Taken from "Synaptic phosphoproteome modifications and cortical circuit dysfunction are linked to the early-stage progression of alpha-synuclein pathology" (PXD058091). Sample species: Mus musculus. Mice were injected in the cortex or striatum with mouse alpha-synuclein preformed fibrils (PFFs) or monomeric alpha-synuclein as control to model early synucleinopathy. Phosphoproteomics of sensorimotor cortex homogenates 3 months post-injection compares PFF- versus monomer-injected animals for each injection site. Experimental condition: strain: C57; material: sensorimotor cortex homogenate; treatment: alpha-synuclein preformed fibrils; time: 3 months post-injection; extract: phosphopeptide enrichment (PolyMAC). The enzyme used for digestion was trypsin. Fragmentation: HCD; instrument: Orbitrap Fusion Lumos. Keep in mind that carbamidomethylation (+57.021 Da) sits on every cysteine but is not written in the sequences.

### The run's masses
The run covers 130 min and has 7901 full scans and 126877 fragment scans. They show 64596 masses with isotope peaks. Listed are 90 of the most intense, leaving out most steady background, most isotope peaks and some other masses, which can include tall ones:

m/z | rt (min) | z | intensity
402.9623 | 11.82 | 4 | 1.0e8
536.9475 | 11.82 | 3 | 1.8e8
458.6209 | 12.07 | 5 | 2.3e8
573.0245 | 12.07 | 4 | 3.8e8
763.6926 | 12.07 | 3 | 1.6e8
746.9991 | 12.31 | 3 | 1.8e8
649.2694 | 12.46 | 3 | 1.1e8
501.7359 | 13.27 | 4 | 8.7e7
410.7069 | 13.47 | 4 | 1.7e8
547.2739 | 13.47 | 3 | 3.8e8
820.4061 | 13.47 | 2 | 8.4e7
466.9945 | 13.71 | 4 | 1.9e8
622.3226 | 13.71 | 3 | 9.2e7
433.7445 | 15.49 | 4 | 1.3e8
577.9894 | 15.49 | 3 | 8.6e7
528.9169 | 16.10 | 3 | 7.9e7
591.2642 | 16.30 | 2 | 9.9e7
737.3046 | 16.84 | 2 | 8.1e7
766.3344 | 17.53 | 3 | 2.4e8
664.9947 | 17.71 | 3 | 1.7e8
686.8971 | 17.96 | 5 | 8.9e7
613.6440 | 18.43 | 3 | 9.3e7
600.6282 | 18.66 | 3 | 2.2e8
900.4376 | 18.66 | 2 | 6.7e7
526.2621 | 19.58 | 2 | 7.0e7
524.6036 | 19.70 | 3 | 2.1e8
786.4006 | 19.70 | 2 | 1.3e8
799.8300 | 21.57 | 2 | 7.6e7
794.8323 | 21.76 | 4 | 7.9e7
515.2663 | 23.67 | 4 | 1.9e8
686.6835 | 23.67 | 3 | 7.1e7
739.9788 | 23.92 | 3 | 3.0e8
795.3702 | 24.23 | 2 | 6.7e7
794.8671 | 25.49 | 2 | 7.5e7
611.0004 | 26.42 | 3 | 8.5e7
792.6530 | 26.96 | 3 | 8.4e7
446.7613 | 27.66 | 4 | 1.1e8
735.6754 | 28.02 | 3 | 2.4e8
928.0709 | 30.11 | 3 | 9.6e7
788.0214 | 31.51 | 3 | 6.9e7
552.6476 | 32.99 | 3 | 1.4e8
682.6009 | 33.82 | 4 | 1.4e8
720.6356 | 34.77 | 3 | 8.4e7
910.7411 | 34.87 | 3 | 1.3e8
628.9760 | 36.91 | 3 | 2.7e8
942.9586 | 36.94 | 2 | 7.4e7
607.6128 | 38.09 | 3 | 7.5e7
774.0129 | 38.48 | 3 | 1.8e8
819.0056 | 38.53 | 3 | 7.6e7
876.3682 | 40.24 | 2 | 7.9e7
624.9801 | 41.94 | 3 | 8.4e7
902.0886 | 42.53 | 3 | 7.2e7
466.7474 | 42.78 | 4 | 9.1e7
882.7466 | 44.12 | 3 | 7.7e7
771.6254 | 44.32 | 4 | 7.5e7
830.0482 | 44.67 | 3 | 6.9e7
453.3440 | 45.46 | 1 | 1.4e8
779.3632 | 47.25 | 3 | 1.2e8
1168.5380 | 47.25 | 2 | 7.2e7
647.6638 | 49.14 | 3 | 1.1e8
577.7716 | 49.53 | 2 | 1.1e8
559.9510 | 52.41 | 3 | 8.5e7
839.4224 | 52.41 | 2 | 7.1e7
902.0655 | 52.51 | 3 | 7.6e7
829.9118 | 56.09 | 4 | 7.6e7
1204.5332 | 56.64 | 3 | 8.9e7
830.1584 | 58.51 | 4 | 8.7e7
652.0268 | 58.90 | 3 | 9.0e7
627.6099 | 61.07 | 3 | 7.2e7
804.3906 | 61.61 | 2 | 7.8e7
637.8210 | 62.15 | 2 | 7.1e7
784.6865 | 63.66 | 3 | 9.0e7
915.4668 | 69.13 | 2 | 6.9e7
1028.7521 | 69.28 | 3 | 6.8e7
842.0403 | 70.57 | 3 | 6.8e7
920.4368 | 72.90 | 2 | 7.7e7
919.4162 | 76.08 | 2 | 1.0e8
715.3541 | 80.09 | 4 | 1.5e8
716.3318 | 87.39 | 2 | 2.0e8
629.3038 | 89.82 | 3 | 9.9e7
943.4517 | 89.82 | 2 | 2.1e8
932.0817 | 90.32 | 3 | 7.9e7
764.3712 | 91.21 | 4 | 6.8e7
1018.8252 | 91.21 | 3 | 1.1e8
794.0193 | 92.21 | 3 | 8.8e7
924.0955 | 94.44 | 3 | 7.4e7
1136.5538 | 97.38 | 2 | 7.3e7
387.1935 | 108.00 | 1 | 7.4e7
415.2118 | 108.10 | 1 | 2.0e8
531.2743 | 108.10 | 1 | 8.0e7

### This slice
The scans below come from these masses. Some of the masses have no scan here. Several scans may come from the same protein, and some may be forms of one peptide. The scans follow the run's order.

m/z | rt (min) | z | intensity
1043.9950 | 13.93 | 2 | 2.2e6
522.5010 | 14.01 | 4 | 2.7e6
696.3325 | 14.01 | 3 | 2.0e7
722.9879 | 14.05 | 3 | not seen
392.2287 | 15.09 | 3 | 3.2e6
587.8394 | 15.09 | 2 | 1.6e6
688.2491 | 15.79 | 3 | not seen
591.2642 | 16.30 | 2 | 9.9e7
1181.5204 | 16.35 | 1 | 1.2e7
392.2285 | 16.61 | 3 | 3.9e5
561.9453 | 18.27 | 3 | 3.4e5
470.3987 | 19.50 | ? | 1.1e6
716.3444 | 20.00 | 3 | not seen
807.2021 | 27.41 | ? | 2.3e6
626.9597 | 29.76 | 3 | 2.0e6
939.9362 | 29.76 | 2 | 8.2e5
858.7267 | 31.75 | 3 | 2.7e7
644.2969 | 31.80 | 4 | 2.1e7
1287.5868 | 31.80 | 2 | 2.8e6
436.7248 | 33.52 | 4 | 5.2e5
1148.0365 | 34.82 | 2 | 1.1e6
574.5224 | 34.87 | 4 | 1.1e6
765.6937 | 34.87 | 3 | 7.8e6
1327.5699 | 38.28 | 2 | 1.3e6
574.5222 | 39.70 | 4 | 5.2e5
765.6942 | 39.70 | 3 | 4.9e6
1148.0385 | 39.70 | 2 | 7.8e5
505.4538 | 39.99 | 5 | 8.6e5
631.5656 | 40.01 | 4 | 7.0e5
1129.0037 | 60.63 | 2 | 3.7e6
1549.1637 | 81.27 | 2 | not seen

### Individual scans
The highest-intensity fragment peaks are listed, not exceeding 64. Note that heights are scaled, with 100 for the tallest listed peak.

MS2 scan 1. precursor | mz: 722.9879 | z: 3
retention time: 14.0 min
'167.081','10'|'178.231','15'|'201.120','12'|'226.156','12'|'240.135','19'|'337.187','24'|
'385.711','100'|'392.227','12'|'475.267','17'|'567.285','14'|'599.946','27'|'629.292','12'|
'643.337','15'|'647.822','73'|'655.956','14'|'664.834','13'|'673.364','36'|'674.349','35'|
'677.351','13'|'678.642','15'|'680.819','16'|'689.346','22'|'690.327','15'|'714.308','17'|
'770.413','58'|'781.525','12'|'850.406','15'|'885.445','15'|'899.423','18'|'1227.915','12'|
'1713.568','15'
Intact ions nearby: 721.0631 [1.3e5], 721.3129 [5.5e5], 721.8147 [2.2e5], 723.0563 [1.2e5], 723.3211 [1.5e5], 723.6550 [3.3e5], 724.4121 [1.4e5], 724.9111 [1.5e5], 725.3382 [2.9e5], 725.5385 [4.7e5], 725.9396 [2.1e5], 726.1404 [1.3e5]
Candidate peptides: {"TTPS[+79.9663]PKT[+79.9663]PPGSGEPPKSGER": 0.25, "TT[+79.9663]PSPKT[+79.9663]PPGSGEPPKSGER": 0.20, "T[+79.9663]TPSPKT[+79.9663]PPGSGEPPKSGER": 0.05, "TT[+79.9663]PS[+79.9663]PKTPPGSGEPPKSGER": 0.05, "something else": 0.45}
The site of the modification is ambiguous.
Protein: Microtubule-associated protein tau (Mapt, P10637), if the peptide is right
Fragment assignments (best match): {"226.156": "PK internal", "337.187": "y6 2+", "385.711": "y7 2+", "647.822": "y13 2+", "673.364": "y6", "689.346": "y14-H3PO4 2+", "690.327": "prec-H3PO4 3+", "770.413": "y7"}

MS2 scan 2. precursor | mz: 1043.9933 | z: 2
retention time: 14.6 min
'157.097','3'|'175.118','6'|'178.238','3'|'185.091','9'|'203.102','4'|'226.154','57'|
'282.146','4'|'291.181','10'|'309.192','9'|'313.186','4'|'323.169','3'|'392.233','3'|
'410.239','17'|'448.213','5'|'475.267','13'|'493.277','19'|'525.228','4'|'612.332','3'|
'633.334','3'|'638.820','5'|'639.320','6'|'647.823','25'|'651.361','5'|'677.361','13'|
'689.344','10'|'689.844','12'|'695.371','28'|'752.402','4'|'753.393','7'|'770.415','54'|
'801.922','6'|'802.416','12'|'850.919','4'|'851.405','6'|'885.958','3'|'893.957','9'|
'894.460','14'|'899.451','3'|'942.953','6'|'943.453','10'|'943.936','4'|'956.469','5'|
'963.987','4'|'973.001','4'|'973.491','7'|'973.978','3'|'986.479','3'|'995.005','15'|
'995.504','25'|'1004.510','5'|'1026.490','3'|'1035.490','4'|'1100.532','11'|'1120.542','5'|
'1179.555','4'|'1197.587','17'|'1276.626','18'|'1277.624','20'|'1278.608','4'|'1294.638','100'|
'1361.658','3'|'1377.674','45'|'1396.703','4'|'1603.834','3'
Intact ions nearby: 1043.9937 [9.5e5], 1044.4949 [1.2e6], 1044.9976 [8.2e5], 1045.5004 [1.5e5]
Candidate peptides: {"TTPSPKT[+79.9663]PPGSGEPPKSGER": 0.99}
Protein: Microtubule-associated protein tau (Mapt, P10637)
Fragment assignments: {"175.118": "y1", "185.091": "b2-H2O", "203.102": "b2", "226.154": "PK internal", "282.146": "b3-H2O", "313.186": "SPK internal", "410.239": "PSPK internal", "448.213": "y4", "525.228": "PPGSGE internal", "612.332": "b6", "638.820": "y13-H2O 2+", "639.320": "y13-NH3 2+", "647.823": "y13 2+", "689.344": "y14-H3PO4 2+", "689.844": "y14-H3PO4 2+ isotope", "695.371": "b7-H3PO4", "752.402": "y7-H2O", "753.393": "y7-NH3", "770.415": "y7", "801.922": "y16-H3PO4 2+", "850.919": "y16 2+", "893.957": "y18-H3PO4 2+", "894.460": "y18-H3PO4 2+ isotope", "899.451": "y8", "942.953": "y18 2+", "943.453": "y18 2+ isotope", "956.469": "y9", "995.005": "prec-H3PO4 2+", "995.504": "prec-H3PO4 2+ isotope", "1026.490": "y10-NH3", "1035.490": "prec-NH3 2+", "1100.532": "y11", "1179.555": "y12-H2O", "1197.587": "y12", "1276.626": "y13-H2O", "1277.624": "y13-NH3", "1294.638": "y13", "1377.674": "y14-H3PO4"}

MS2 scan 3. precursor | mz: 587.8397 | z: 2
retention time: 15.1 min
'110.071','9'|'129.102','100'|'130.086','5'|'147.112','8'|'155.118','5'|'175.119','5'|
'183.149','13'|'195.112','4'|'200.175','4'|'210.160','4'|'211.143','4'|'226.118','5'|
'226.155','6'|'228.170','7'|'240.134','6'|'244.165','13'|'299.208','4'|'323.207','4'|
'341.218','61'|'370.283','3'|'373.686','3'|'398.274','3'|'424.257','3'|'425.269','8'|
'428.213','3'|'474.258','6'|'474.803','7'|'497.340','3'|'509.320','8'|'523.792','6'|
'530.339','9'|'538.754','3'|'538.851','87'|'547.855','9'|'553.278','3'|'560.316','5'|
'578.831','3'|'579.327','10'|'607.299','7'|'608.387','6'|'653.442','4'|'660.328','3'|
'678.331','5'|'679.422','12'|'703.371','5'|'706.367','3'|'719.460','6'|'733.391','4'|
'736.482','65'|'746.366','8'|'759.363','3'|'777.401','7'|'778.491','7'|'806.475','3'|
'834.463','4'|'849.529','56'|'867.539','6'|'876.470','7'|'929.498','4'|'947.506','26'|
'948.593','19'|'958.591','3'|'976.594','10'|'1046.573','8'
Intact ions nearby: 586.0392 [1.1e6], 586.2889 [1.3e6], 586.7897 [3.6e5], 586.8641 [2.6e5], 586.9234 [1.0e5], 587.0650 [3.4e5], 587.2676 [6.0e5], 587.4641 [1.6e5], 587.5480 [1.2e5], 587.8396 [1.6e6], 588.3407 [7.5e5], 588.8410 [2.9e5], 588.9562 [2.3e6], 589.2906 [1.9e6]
Candidate peptides: {"KVAVVRT[+79.9663]PPK": 0.99}
Protein: Microtubule-associated protein tau (Mapt, P10637)
Fragment assignments: {"129.102": "y1-H2O", "130.086": "y1-NH3", "147.112": "y1", "195.112": "PP internal", "200.175": "a2", "210.160": "b2-H2O", "211.143": "b2-NH3", "226.155": "y2-H2O", "228.170": "b2", "244.165": "y2", "299.208": "b3", "323.207": "y3-H2O", "341.218": "y3", "370.283": "a4", "398.274": "b4", "424.257": "y4-H3PO4", "425.269": "y8-H3PO4 2+", "474.258": "y8 2+", "474.803": "y9-H3PO4 2+", "497.340": "b5", "523.792": "y9 2+", "538.851": "prec-H3PO4 2+", "578.831": "prec-H2O 2+", "579.327": "prec-NH3 2+", "653.442": "b6", "660.328": "y5-H2O", "678.331": "y5", "679.422": "y6-H3PO4", "736.482": "b7-H3PO4", "777.401": "y6", "778.491": "y7-H3PO4", "834.463": "b7", "849.529": "y8-H3PO4", "876.470": "y7", "929.498": "y8-H2O", "947.506": "y8", "948.593": "y9-H3PO4", "1046.573": "y9"}

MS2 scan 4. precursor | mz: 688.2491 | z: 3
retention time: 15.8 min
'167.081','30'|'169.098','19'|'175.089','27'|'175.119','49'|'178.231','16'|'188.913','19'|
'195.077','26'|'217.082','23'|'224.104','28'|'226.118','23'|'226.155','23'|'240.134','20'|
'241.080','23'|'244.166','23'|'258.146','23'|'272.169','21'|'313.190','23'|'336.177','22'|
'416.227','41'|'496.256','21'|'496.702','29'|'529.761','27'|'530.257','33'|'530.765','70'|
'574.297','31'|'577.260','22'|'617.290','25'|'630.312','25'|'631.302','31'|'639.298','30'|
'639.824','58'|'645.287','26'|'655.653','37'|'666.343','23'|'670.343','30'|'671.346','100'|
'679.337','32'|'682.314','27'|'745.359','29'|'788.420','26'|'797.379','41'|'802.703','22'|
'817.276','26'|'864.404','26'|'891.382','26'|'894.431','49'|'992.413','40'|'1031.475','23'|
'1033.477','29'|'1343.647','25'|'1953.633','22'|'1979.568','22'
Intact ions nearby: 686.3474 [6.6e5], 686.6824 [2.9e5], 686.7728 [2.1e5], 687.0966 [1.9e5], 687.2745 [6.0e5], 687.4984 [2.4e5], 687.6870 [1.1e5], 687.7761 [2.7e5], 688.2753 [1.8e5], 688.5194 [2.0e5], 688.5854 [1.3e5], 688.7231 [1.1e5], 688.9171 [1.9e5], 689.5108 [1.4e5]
Candidate peptides: {"SGERSGY[+79.9663]SS[+79.9663]PGS[+79.9663]PGTPGSR": 0.25, "SGERS[+79.9663]GYSS[+79.9663]PGS[+79.9663]PGTPGSR": 0.25, "S[+79.9663]GERSGYSS[+79.9663]PGS[+79.9663]PGTPGSR": 0.20, "SGERSGYS[+79.9663]S[+79.9663]PGS[+79.9663]PGTPGSR": 0.05, "something else": 0.25}
The site of the modification is ambiguous.
Protein: Microtubule-associated protein tau (Mapt, P10637), if the peptide is right
Fragment assignments (best match): {"175.119": "y1", "336.177": "y7 2+", "416.227": "y4", "574.297": "y6", "671.346": "y7", "797.379": "y9-H3PO4", "817.276": "b7", "894.431": "y10-H3PO4", "992.413": "y10"}

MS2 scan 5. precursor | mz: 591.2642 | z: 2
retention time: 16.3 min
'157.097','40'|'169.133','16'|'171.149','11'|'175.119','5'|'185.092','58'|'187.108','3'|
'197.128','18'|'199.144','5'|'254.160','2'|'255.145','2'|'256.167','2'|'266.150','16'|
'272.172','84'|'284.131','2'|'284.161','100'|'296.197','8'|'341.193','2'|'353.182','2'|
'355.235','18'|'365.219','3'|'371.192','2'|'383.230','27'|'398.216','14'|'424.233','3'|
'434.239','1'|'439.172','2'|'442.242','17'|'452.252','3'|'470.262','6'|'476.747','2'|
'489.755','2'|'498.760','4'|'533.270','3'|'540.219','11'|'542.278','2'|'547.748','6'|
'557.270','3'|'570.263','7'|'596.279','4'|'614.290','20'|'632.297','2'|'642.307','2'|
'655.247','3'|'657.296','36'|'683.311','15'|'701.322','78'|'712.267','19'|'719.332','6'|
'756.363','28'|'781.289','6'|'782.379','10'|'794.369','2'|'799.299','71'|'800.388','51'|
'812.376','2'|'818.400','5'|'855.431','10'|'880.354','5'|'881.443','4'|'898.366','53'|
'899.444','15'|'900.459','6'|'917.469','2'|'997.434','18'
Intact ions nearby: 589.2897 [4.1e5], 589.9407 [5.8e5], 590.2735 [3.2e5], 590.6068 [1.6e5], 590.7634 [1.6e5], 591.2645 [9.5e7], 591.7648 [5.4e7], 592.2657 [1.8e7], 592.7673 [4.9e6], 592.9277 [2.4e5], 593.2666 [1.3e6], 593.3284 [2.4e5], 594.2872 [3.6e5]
Candidate peptides: {"SPVVSGDTS[+79.9663]PR": 0.99}
Protein: Microtubule-associated protein tau (Mapt, P10637)
Fragment assignments: {"157.097": "a2", "169.133": "PV-CO internal", "171.149": "VV-CO internal", "175.119": "y1", "185.092": "b2", "187.108": "VS internal", "197.128": "PV internal", "199.144": "VV internal", "254.160": "y2-H2O", "255.145": "y2-NH3", "256.167": "a3", "266.150": "b3-H2O", "272.172": "y2", "284.161": "b3", "296.197": "PVV internal", "341.193": "y3-H3PO4", "355.235": "a4", "365.219": "b4-H2O", "383.230": "b4", "439.172": "y3", "442.242": "y4-H3PO4", "452.252": "b5-H2O", "470.262": "b5", "498.760": "y10-H3PO4 2+", "540.219": "y4", "542.278": "prec-H3PO4 2+", "547.748": "y10 2+", "557.270": "y5-H3PO4", "614.290": "y6-H3PO4", "642.307": "b7", "655.247": "y5", "701.322": "y7-H3PO4", "712.267": "y6", "781.289": "y7-H2O", "799.299": "y7", "800.388": "y8-H3PO4", "812.376": "b9-H3PO4", "880.354": "y8-H2O", "898.366": "y8", "997.434": "y9"}

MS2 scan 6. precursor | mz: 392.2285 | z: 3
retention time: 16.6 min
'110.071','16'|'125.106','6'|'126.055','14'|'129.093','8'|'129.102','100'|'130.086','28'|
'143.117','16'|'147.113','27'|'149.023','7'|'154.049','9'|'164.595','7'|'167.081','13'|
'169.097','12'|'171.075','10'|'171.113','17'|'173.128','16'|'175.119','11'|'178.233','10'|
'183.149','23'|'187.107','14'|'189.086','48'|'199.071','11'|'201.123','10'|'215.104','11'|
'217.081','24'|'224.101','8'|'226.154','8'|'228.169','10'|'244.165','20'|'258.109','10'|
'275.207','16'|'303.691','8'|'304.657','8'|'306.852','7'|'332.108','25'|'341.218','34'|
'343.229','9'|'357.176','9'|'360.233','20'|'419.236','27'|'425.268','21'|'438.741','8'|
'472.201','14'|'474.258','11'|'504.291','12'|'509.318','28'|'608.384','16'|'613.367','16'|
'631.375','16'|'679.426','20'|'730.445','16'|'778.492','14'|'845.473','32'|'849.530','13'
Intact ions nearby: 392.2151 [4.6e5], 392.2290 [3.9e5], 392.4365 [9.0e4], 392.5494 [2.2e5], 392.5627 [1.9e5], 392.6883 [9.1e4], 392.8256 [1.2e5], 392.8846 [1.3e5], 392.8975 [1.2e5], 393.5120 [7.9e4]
Same neutral mass as scan 3, at another charge. Shared peaks include that scan's b2, y1, y2, y3 and y8 2+.
Candidate peptides: {"KVAVVRT[+79.9663]PPK": 0.99}
Protein: Microtubule-associated protein tau (Mapt, P10637)
Fragment assignments: {"129.102": "y1-H2O", "130.086": "y1-NH3", "147.113": "y1", "171.113": "y3 2+", "226.154": "y2-H2O", "228.169": "b2", "244.165": "y2", "341.218": "y3", "425.268": "y8-H3PO4 2+", "438.741": "y7 2+", "474.258": "y8 2+", "679.426": "y6-H3PO4", "778.492": "y7-H3PO4", "849.530": "y8-H3PO4"}

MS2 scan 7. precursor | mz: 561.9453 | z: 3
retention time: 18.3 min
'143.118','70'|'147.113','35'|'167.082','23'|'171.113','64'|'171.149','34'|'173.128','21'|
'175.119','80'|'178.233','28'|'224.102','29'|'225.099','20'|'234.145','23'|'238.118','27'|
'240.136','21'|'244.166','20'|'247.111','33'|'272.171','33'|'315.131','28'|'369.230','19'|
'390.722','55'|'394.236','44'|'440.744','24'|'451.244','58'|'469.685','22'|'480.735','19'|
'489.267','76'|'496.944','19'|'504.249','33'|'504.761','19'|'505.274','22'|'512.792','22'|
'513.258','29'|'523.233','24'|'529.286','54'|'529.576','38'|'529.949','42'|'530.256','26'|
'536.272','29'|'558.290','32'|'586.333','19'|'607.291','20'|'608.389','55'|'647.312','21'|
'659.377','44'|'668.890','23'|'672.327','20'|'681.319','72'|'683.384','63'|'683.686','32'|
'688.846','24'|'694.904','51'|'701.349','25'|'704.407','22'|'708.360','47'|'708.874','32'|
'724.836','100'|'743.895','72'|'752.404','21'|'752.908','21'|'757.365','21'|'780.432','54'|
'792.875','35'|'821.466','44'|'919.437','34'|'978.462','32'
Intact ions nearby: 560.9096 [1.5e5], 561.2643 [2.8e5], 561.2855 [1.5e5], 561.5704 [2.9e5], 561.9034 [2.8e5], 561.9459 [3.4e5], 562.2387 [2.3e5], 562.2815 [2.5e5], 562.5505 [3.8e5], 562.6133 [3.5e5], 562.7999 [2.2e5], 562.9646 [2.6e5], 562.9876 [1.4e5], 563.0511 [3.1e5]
Candidate peptides: {"VAVVRT[+79.9663]PPKS[+79.9663]PSASK": 0.98}
Protein: Microtubule-associated protein tau (Mapt, P10637)
Fragment assignments: {"143.118": "a2", "147.113": "y1", "171.113": "b2", "234.145": "y2", "440.744": "y9-H3PO4 2+", "480.735": "y9-H2O 2+", "489.267": "y5", "529.286": "prec-H3PO4 3+", "558.290": "y6-H3PO4", "608.389": "b6-H3PO4", "681.319": "b12-H2O 2+", "743.895": "y14-H3PO4 2+", "757.365": "y13 2+", "792.875": "y14 2+", "978.462": "y9"}

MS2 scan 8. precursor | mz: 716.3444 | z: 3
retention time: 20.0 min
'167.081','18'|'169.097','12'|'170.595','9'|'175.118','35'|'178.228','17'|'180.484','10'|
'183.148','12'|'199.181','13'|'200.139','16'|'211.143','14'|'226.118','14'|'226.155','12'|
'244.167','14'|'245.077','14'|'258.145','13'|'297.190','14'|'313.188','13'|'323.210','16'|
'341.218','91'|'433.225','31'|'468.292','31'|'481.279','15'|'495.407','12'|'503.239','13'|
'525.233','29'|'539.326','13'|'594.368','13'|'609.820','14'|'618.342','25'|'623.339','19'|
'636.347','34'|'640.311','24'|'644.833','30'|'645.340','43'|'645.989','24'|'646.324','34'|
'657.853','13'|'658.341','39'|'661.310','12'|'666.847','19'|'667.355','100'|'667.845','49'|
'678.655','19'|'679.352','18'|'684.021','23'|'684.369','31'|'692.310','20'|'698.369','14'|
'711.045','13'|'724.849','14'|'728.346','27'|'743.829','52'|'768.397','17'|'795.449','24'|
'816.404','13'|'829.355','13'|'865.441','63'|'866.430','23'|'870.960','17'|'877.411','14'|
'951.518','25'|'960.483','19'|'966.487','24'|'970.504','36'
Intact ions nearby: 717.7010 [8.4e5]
Candidate peptides: {"IPAKTT[+79.9663]PS[+79.9663]PKTPPGSGEPPK": 0.60, "IPAKT[+79.9663]TPS[+79.9663]PKTPPGSGEPPK": 0.25, "something else": 0.15}
The site of the modification is ambiguous.
Protein: Microtubule-associated protein tau (Mapt, P10637)
Fragment assignments (best match): {"183.148": "a2", "211.143": "b2", "226.155": "y2-H2O", "244.167": "y2", "297.190": "PAK internal", "323.210": "y3-H2O", "341.218": "y3", "433.225": "y9 2+", "525.233": "PPGSGE internal", "594.368": "b6-H3PO4", "679.352": "y14-H3PO4 2+", "728.346": "y14 2+", "768.397": "y8", "865.441": "y9", "966.487": "y10"}

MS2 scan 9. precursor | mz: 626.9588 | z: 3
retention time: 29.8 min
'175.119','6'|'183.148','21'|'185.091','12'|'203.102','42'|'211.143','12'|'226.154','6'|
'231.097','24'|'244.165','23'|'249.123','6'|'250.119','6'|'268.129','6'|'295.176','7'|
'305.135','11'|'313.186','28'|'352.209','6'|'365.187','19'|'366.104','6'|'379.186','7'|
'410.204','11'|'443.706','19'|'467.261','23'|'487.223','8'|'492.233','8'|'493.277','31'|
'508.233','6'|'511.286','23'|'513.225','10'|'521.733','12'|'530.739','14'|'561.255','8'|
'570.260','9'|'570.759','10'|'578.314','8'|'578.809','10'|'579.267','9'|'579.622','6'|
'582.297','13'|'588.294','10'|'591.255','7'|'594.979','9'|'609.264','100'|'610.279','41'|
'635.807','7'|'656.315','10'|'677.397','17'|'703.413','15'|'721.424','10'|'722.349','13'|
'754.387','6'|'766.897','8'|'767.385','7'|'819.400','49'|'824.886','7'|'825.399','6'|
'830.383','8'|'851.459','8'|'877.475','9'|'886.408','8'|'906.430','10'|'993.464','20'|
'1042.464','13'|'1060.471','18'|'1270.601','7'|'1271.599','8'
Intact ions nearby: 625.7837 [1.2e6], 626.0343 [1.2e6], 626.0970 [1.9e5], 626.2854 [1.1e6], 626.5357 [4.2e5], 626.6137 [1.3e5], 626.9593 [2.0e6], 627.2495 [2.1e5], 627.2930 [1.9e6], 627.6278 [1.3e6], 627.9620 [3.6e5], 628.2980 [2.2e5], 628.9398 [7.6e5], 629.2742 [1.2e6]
Candidate peptides: {"TEKNHFESSPLPTS[+79.9663]PK": 0.98}
Protein: Potassium voltage-gated channel subfamily B member 1 (Kcnb1, Q03717)
Fragment assignments: {"183.148": "PL-CO internal", "185.091": "SP internal", "203.102": "a2", "211.143": "PL internal", "226.154": "y2-H2O", "231.097": "b2", "244.165": "y2", "305.135": "y5 2+", "313.186": "y3-H3PO4", "366.104": "PTS[+79.9663] internal", "379.186": "b6 2+", "410.204": "y7 2+", "443.706": "b7 2+", "487.223": "b8 2+", "511.286": "y5-H3PO4", "521.733": "b9-H2O 2+", "530.739": "b9 2+", "570.260": "b10-H2O 2+", "570.759": "b10-NH3 2+", "579.267": "b10 2+", "591.255": "y5-H2O", "609.264": "y5", "635.807": "b11 2+", "721.424": "y7-H3PO4", "722.349": "y6", "819.400": "y7", "824.886": "y14 2+", "886.408": "b7", "906.430": "y8", "993.464": "y9", "1042.464": "b9-H2O", "1060.471": "b9", "1270.601": "b11", "1271.599": "b11 isotope"}

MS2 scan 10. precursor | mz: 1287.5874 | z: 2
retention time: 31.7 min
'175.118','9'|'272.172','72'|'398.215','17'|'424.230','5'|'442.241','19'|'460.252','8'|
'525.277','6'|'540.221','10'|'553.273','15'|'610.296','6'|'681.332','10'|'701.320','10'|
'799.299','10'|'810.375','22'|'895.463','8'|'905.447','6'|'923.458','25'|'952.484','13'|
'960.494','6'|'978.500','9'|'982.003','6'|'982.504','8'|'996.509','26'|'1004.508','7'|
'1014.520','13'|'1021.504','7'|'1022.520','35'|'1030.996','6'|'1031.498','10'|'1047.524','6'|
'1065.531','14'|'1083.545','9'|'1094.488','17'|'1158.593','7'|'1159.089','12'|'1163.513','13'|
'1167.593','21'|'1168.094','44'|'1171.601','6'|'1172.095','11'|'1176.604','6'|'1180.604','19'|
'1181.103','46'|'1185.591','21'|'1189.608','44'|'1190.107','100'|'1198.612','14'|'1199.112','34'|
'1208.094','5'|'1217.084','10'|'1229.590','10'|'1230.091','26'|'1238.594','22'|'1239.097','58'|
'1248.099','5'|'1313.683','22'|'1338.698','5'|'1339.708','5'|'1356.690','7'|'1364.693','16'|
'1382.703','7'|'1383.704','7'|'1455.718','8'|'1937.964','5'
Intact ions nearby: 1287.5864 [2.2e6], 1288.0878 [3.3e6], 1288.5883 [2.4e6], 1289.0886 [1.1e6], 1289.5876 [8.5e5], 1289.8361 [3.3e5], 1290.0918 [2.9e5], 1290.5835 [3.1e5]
Against scan 5, this peptide measures about 1392.65 Da heavier. The peaks in common include that scan's y1, y2, y4 and y7.
Candidate peptides: {"AKTDHGAEIVYKS[+79.9663]PVVSGDTS[+79.9663]PR": 0.95}
Protein: Microtubule-associated protein tau (Mapt, P10637)
Fragment assignments: {"175.118": "y1", "272.172": "y2", "442.241": "y4-H3PO4", "525.277": "a5", "540.221": "y4", "553.273": "b5", "610.296": "b6", "681.332": "b7", "701.320": "y7-H3PO4", "799.299": "y7", "810.375": "b8", "895.463": "a9", "905.447": "b9-H2O", "923.458": "b9", "996.509": "y10-H3PO4", "1004.508": "b10-H2O", "1022.520": "b10", "1030.996": "y19-H3PO4 2+", "1031.498": "y19-H3PO4 2+ isotope", "1094.488": "y10", "1163.513": "y11-H3PO4", "1185.591": "b11", "1238.594": "prec-H3PO4 2+", "1239.097": "prec-H3PO4 2+ isotope", "1313.683": "b12", "1382.703": "b13-H3PO4", "1383.704": "b13-H3PO4 isotope"}

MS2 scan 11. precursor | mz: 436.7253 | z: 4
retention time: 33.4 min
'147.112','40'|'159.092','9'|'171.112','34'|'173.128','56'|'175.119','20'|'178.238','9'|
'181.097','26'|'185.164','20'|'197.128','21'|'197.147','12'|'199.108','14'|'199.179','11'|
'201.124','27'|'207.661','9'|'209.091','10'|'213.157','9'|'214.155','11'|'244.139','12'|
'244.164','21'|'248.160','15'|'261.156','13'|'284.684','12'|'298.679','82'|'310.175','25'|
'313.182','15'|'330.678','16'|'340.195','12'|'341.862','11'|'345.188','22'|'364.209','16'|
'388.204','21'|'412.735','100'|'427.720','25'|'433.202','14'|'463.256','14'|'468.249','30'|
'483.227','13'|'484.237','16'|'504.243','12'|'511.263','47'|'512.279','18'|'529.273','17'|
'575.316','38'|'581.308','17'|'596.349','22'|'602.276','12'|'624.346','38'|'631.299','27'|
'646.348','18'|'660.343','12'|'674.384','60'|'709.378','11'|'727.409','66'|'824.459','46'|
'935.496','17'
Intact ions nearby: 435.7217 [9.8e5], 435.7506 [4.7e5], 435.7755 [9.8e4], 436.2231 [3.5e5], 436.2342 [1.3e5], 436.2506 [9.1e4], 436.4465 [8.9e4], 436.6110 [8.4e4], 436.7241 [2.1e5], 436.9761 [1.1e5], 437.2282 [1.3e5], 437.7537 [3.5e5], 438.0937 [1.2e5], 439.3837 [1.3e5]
Candidate peptides: {"SRTPS[+79.9663]LPTPPTREPK": 0.80, "SRT[+79.9663]PSLPTPPTREPK": 0.10, "SRTPSLPT[+79.9663]PPTREPK": 0.10}
The site of the modification is ambiguous.
Protein: Microtubule-associated protein tau (Mapt, P10637)
Fragment assignments (best match): {"147.112": "y1", "244.139": "b2", "244.164": "y2", "345.188": "b3", "364.209": "y6 2+", "412.735": "y7 2+", "463.256": "y8 2+", "511.263": "b5-H3PO4", "512.279": "y4-NH3", "624.346": "b6-H3PO4", "727.409": "y6", "824.459": "y7"}

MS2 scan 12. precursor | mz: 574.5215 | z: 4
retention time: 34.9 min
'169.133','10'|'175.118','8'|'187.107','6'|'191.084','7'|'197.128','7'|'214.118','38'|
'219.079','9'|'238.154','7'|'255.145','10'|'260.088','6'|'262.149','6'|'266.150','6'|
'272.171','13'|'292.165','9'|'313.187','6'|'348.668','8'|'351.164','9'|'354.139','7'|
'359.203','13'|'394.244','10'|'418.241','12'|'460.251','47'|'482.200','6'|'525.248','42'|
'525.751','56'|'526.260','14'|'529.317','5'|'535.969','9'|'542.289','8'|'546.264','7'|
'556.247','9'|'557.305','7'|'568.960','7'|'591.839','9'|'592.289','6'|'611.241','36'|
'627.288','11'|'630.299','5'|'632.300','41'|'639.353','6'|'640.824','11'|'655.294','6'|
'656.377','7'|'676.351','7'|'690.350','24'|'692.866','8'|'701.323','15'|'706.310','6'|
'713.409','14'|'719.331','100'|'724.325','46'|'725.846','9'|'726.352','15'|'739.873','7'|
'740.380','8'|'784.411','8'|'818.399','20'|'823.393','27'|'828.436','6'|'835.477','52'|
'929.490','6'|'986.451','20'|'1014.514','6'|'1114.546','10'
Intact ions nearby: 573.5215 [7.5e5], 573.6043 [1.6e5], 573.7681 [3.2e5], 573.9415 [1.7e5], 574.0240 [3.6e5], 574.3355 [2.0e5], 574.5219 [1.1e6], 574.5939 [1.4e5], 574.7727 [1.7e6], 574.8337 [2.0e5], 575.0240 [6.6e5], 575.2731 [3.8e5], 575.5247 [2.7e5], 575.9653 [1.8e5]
Candidate peptides: {"TDHGAEIVYKS[+79.9663]PVVSGDTSPR": 0.99}
Protein: Microtubule-associated protein tau (Mapt, P10637)
Fragment assignments: {"169.133": "PV-CO internal", "175.118": "y1", "187.107": "VS internal", "197.128": "PV internal", "255.145": "y2-NH3", "260.088": "SGD internal", "272.171": "y2", "292.165": "YK internal", "351.164": "y7-H2O 2+", "354.139": "b3", "359.203": "y3", "460.251": "y4", "482.200": "b5", "592.289": "b11-H3PO4 2+", "611.241": "b6", "632.300": "y6", "690.350": "b13-H3PO4 2+", "701.323": "y7-H2O", "706.310": "b7-H2O", "719.331": "y7", "724.325": "b7", "818.399": "y8", "823.393": "b8", "986.451": "b9", "1014.514": "y10", "1114.546": "b10"}

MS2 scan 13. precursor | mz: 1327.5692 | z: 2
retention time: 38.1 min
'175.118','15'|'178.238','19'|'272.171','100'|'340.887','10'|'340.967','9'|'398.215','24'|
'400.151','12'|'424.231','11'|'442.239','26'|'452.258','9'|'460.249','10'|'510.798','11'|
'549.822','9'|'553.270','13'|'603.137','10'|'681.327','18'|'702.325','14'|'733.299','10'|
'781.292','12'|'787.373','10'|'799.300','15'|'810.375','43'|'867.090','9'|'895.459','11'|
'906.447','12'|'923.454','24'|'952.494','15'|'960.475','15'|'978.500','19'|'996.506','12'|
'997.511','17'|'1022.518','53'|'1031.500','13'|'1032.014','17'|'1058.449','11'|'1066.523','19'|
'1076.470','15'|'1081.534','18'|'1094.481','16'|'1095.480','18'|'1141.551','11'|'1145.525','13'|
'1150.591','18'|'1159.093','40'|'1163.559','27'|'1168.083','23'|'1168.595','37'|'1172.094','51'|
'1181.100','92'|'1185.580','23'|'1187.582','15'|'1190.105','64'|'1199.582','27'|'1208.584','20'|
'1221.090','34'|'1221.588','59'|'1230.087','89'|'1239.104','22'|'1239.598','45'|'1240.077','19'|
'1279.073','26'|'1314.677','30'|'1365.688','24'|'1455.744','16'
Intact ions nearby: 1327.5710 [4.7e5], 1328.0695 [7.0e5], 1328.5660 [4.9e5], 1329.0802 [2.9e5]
Candidate peptides: {"AKTDHGAEIVY[+79.9663]KS[+79.9663]PVVSGDTS[+79.9663]PR": 0.50, "AKTDHGAEIVYKS[+79.9663]PVVS[+79.9663]GDTS[+79.9663]PR": 0.30, "AKTDHGAEIVY[+79.9663]KS[+79.9663]PVVS[+79.9663]GDTSPR": 0.05, "something else": 0.15}
The site of the modification is ambiguous.
Protein: Microtubule-associated protein tau (Mapt, P10637)
Fragment assignments (best match): {"175.118": "y1", "272.171": "y2", "442.239": "y4-H3PO4", "553.270": "b5", "681.327": "b7", "799.300": "y7", "810.375": "b8", "895.459": "a9", "923.454": "b9", "996.506": "y10-H3PO4", "1022.518": "b10", "1076.470": "y10-H2O", "1094.481": "y10", "1095.480": "y10 isotope"}

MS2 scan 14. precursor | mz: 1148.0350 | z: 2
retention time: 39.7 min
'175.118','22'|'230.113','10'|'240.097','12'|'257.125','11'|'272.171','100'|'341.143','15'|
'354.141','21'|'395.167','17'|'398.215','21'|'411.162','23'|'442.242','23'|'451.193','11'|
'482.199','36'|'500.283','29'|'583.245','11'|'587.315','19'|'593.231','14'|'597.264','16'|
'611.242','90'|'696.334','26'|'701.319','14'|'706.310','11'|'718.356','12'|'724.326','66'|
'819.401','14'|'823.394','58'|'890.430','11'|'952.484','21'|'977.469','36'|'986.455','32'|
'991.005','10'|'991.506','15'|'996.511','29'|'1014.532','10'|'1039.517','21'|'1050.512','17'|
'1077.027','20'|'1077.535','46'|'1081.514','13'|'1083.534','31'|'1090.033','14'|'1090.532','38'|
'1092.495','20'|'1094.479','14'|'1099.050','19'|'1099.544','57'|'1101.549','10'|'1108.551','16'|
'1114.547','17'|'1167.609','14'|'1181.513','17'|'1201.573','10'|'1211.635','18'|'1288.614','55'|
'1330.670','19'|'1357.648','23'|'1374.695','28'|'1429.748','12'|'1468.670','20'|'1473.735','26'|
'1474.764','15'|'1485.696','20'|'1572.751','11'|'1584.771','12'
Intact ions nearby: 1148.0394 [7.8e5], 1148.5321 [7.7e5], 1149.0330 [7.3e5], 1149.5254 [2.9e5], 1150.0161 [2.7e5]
Same neutral mass as scan 12, in a different charge state, but 5 min later. A modification may sit on another residue here, which would move the fragments between the two sites. Recurring here: scan 12's b5, b6, b7, b8, b9, b10, y1 and y2.
Candidate peptides: {"TDHGAEIVYKSPVVSGDTS[+79.9663]PR": 0.95}
Protein: Microtubule-associated protein tau (Mapt, P10637)
Fragment assignments: {"175.118": "y1", "272.171": "y2", "354.141": "b3", "395.167": "HGAE internal", "411.162": "b4", "442.242": "y4-H3PO4", "482.199": "b5", "583.245": "a6", "593.231": "b6-H2O", "611.242": "b6", "696.334": "a7", "701.319": "y7-H3PO4", "706.310": "b7-H2O", "724.326": "b7", "823.394": "b8", "986.455": "b9", "991.005": "y19-H3PO4 2+", "991.506": "y19-H3PO4 2+ isotope", "996.511": "y10-H3PO4", "1083.534": "y11-H3PO4", "1094.479": "y10", "1099.050": "prec-H3PO4 2+", "1114.547": "b10", "1181.513": "y11", "1201.573": "b11", "1211.635": "y12-H3PO4", "1374.695": "y13-H3PO4"}

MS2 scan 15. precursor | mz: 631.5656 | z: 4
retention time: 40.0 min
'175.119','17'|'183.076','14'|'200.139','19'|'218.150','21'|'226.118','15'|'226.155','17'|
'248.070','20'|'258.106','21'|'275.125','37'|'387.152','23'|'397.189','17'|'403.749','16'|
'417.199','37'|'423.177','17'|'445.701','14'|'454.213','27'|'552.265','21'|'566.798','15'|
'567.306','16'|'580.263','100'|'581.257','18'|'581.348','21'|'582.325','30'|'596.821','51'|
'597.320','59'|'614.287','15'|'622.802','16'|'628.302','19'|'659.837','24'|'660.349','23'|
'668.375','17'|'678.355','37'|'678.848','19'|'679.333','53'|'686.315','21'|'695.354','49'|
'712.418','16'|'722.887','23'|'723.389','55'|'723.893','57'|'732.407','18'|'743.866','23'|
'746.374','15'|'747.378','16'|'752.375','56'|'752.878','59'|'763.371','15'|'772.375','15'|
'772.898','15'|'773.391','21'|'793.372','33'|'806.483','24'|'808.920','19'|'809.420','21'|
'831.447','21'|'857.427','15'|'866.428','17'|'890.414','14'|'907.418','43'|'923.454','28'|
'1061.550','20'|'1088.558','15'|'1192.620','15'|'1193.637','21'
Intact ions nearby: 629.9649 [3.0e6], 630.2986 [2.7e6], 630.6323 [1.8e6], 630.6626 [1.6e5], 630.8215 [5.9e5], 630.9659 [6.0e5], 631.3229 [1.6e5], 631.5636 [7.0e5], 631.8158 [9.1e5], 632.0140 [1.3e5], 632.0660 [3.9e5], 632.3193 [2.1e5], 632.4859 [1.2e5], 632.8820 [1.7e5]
Candidate peptides: {"HHAAYVNNLNATEEKYHEALAK": 0.99}
Protein: Superoxide dismutase [Mn], mitochondrial (Sod2, P09671)
Fragment assignments: {"200.139": "y2-H2O", "218.150": "y2", "275.125": "b2", "397.189": "b7 2+", "417.199": "b4", "445.701": "b8-NH3 2+", "454.213": "b8 2+", "552.265": "a5", "580.263": "b5", "659.837": "y11 2+", "668.375": "y6", "679.333": "b6", "695.354": "y12 2+", "743.866": "y13-NH3 2+", "752.375": "y13 2+", "752.878": "y13 2+ isotope", "793.372": "b7", "808.920": "y14 2+", "809.420": "y14 2+ isotope", "831.447": "y7", "857.427": "y15-NH3 2+", "907.418": "b8"}

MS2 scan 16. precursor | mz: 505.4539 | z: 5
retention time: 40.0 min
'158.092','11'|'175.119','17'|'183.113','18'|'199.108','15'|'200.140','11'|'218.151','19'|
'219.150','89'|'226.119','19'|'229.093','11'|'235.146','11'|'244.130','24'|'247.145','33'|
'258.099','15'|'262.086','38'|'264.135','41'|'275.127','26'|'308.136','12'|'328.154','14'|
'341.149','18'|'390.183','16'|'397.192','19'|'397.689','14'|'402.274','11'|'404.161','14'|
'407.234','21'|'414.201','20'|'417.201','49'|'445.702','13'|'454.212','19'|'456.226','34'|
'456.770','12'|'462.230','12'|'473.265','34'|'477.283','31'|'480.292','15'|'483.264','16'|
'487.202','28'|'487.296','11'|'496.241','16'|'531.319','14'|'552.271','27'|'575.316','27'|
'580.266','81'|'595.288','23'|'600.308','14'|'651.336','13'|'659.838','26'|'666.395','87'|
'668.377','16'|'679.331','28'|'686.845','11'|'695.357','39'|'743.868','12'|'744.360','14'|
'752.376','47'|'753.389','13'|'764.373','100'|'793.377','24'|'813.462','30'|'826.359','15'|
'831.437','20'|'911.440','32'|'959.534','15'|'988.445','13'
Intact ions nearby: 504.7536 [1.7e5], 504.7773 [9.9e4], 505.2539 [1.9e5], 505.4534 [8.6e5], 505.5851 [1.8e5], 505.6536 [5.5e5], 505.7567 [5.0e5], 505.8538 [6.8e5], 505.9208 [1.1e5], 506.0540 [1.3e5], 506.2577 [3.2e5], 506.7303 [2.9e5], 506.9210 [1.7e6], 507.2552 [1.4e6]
Same neutral mass as scan 15, at another charge and at about the same time. The peaks in common include scan 15's b7 2+, b8 2+, y2, y6, y7, y11 2+, y12 2+ and y13 2+.
Candidate peptides: {"HHAAYVNNLNATEEKYHEALAK": 0.99}
Protein: Superoxide dismutase [Mn], mitochondrial (Sod2, P09671)
Fragment assignments: {"200.140": "y2-H2O", "218.151": "y2", "275.127": "b2", "328.154": "b3-H2O", "397.192": "b7 2+", "402.274": "y4", "417.201": "b4", "445.702": "b8-NH3 2+", "454.212": "b8 2+", "531.319": "y5", "552.271": "a5", "580.266": "b5", "600.308": "y10-H2O 2+", "651.336": "a6", "659.838": "y11 2+", "668.377": "y6", "679.331": "b6", "686.845": "y12-NH3 2+", "695.357": "y12 2+", "743.868": "y13-NH3 2+", "752.376": "y13 2+", "793.377": "b7", "831.437": "y7", "959.534": "y8"}

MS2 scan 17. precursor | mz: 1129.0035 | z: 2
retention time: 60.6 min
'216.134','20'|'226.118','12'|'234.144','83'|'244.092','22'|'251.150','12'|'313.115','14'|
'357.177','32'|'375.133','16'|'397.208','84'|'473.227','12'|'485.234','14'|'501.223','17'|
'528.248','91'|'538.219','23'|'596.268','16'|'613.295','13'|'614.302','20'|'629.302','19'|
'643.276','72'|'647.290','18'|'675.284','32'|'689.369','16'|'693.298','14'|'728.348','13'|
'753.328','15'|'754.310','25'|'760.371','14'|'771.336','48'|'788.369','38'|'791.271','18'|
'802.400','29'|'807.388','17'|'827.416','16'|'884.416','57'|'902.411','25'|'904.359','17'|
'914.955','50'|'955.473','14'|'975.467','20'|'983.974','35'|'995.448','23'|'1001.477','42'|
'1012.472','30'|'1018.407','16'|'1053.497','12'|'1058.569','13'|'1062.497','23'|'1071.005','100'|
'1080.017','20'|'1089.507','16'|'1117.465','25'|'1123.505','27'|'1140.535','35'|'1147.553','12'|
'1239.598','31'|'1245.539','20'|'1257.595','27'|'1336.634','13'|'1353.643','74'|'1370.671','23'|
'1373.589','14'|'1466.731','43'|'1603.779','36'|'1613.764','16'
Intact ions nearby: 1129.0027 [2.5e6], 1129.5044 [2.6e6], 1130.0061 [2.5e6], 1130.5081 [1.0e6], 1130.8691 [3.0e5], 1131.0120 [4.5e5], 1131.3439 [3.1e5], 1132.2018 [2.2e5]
Candidate peptides: {"SSSS[+79.9663]PQHLNVQQLQDMYSK": 0.60, "SSS[+79.9663]SPQHLNVQQLQDMYSK": 0.25, "SS[+79.9663]SSPQHLNVQQLQDMYSK": 0.15}
The site of the modification is ambiguous.
Protein: Potassium voltage-gated channel subfamily B member 1 (Kcnb1, Q03717)
Fragment assignments (best match): {"216.134": "y2-H2O", "226.118": "PQ internal", "234.144": "y2", "244.092": "b3-H2O", "251.150": "HL internal", "357.177": "LQD internal", "375.133": "QDM internal", "397.208": "y3", "485.234": "QLQD internal", "528.248": "y4", "643.276": "y5", "689.369": "PQHLNV internal", "693.298": "b7-H3PO4", "753.328": "y6-H2O", "754.310": "y6-NH3", "771.336": "y6", "791.271": "b7", "802.400": "y13 2+", "884.416": "y7", "904.359": "b8", "914.955": "y15 2+", "995.448": "y8-NH3", "1012.472": "y8", "1018.407": "b9", "1080.017": "prec-H3PO4 2+", "1117.465": "b10", "1123.505": "y9-NH3", "1140.535": "y9", "1147.553": "b11-H3PO4", "1239.598": "y10", "1245.539": "b11", "1336.634": "y11-NH3", "1353.643": "y11", "1373.589": "b12", "1466.731": "y12", "1603.779": "y13"}

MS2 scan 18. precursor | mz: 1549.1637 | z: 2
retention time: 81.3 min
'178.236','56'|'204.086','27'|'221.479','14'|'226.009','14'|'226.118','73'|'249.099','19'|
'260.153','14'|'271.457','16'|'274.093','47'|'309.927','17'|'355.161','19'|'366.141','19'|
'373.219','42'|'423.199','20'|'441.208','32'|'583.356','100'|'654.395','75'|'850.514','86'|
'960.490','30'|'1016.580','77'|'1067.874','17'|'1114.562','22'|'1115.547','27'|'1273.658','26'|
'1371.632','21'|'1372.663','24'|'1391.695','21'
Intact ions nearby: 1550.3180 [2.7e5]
Candidate peptides: {"EMAPQSQPQEELEMGS[+79.9663]MPS[+79.9663]PVAPLPTR": 0.55, "EMAPQS[+79.9663]QPQEELEMGSMPS[+79.9663]PVAPLPTR": 0.05, "something else": 0.40}
The site of the modification is ambiguous.
Protein: Potassium voltage-gated channel subfamily B member 1 (Kcnb1, Q03717), if the peptide is right
Fragment assignments (best match): {"226.118": "PQ internal", "355.161": "PQE internal", "373.219": "y3", "441.208": "PQSQ internal", "583.356": "y5", "654.395": "y6", "850.514": "y8", "1016.580": "y10-H3PO4", "1114.562": "y10"}

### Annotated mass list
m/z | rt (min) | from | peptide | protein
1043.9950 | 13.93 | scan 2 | TTPSPKT[+79.9663]PPGSGEPPKSGER | Mapt
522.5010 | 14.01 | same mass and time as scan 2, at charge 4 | TTPSPKT[+79.9663]PPGSGEPPKSGER | Mapt
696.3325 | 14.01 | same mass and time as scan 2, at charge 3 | TTPSPKT[+79.9663]PPGSGEPPKSGER | Mapt
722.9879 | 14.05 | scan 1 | TTPS[+79.9663]PKT[+79.9663]PPGSGEPPKSGER (only a guess) | Mapt, if the peptide is right
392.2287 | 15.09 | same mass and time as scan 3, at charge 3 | KVAVVRT[+79.9663]PPK | Mapt
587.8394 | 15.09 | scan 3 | KVAVVRT[+79.9663]PPK | Mapt
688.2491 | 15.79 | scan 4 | SGERSGY[+79.9663]SS[+79.9663]PGS[+79.9663]PGTPGSR (only a guess) | Mapt, if the peptide is right
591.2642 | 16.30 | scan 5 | SPVVSGDTS[+79.9663]PR | Mapt
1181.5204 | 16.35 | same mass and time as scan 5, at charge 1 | SPVVSGDTS[+79.9663]PR | Mapt
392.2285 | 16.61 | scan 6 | KVAVVRT[+79.9663]PPK | Mapt
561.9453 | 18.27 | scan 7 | VAVVRT[+79.9663]PPKS[+79.9663]PSASK | Mapt
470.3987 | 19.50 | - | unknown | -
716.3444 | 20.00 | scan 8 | IPAKTT[+79.9663]PS[+79.9663]PKTPPGSGEPPK (site uncertain) | Mapt
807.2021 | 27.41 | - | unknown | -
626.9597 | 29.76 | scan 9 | TEKNHFESSPLPTS[+79.9663]PK | Kcnb1
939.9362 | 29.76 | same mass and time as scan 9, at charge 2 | TEKNHFESSPLPTS[+79.9663]PK | Kcnb1
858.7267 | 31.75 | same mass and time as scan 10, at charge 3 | AKTDHGAEIVYKS[+79.9663]PVVSGDTS[+79.9663]PR | Mapt
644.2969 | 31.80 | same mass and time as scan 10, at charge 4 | AKTDHGAEIVYKS[+79.9663]PVVSGDTS[+79.9663]PR | Mapt
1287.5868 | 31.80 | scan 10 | AKTDHGAEIVYKS[+79.9663]PVVSGDTS[+79.9663]PR | Mapt
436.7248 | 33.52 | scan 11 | SRTPS[+79.9663]LPTPPTREPK (site uncertain) | Mapt
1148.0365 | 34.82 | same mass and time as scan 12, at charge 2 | TDHGAEIVYKS[+79.9663]PVVSGDTSPR | Mapt
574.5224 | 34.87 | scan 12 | TDHGAEIVYKS[+79.9663]PVVSGDTSPR | Mapt
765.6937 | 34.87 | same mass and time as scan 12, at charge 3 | TDHGAEIVYKS[+79.9663]PVVSGDTSPR | Mapt
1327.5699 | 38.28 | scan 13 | AKTDHGAEIVY[+79.9663]KS[+79.9663]PVVSGDTS[+79.9663]PR (site uncertain) | Mapt
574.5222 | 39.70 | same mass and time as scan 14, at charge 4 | TDHGAEIVYKSPVVSGDTS[+79.9663]PR | Mapt
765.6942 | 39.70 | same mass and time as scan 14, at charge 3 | TDHGAEIVYKSPVVSGDTS[+79.9663]PR | Mapt
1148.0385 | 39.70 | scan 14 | TDHGAEIVYKSPVVSGDTS[+79.9663]PR | Mapt
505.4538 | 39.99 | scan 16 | HHAAYVNNLNATEEKYHEALAK | Sod2
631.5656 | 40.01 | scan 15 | HHAAYVNNLNATEEKYHEALAK | Sod2
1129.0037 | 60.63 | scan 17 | SSSS[+79.9663]PQHLNVQQLQDMYSK (site uncertain) | Kcnb1
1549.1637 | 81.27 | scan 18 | EMAPQSQPQEELEMGS[+79.9663]MPS[+79.9663]PVAPLPTR (uncertain) | Kcnb1, if the peptide is right

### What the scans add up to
- Scans 2, 3, 5, 6, 7, 8, 10, 11, 12, 13 and 14: 8 peptides of Microtubule-associated protein tau (Mapt, P10637). These scans cover residues 463-486, 502-532 and 676-698 of its 733 residues. Scans 1 and 4 may belong here too.
- Scans 9 and 17: 2 peptides of Potassium voltage-gated channel subfamily B member 1 (Kcnb1, Q03717). These scans cover residues 517-535 and 791-806 of its 857 residues. Scan 18 may belong here too.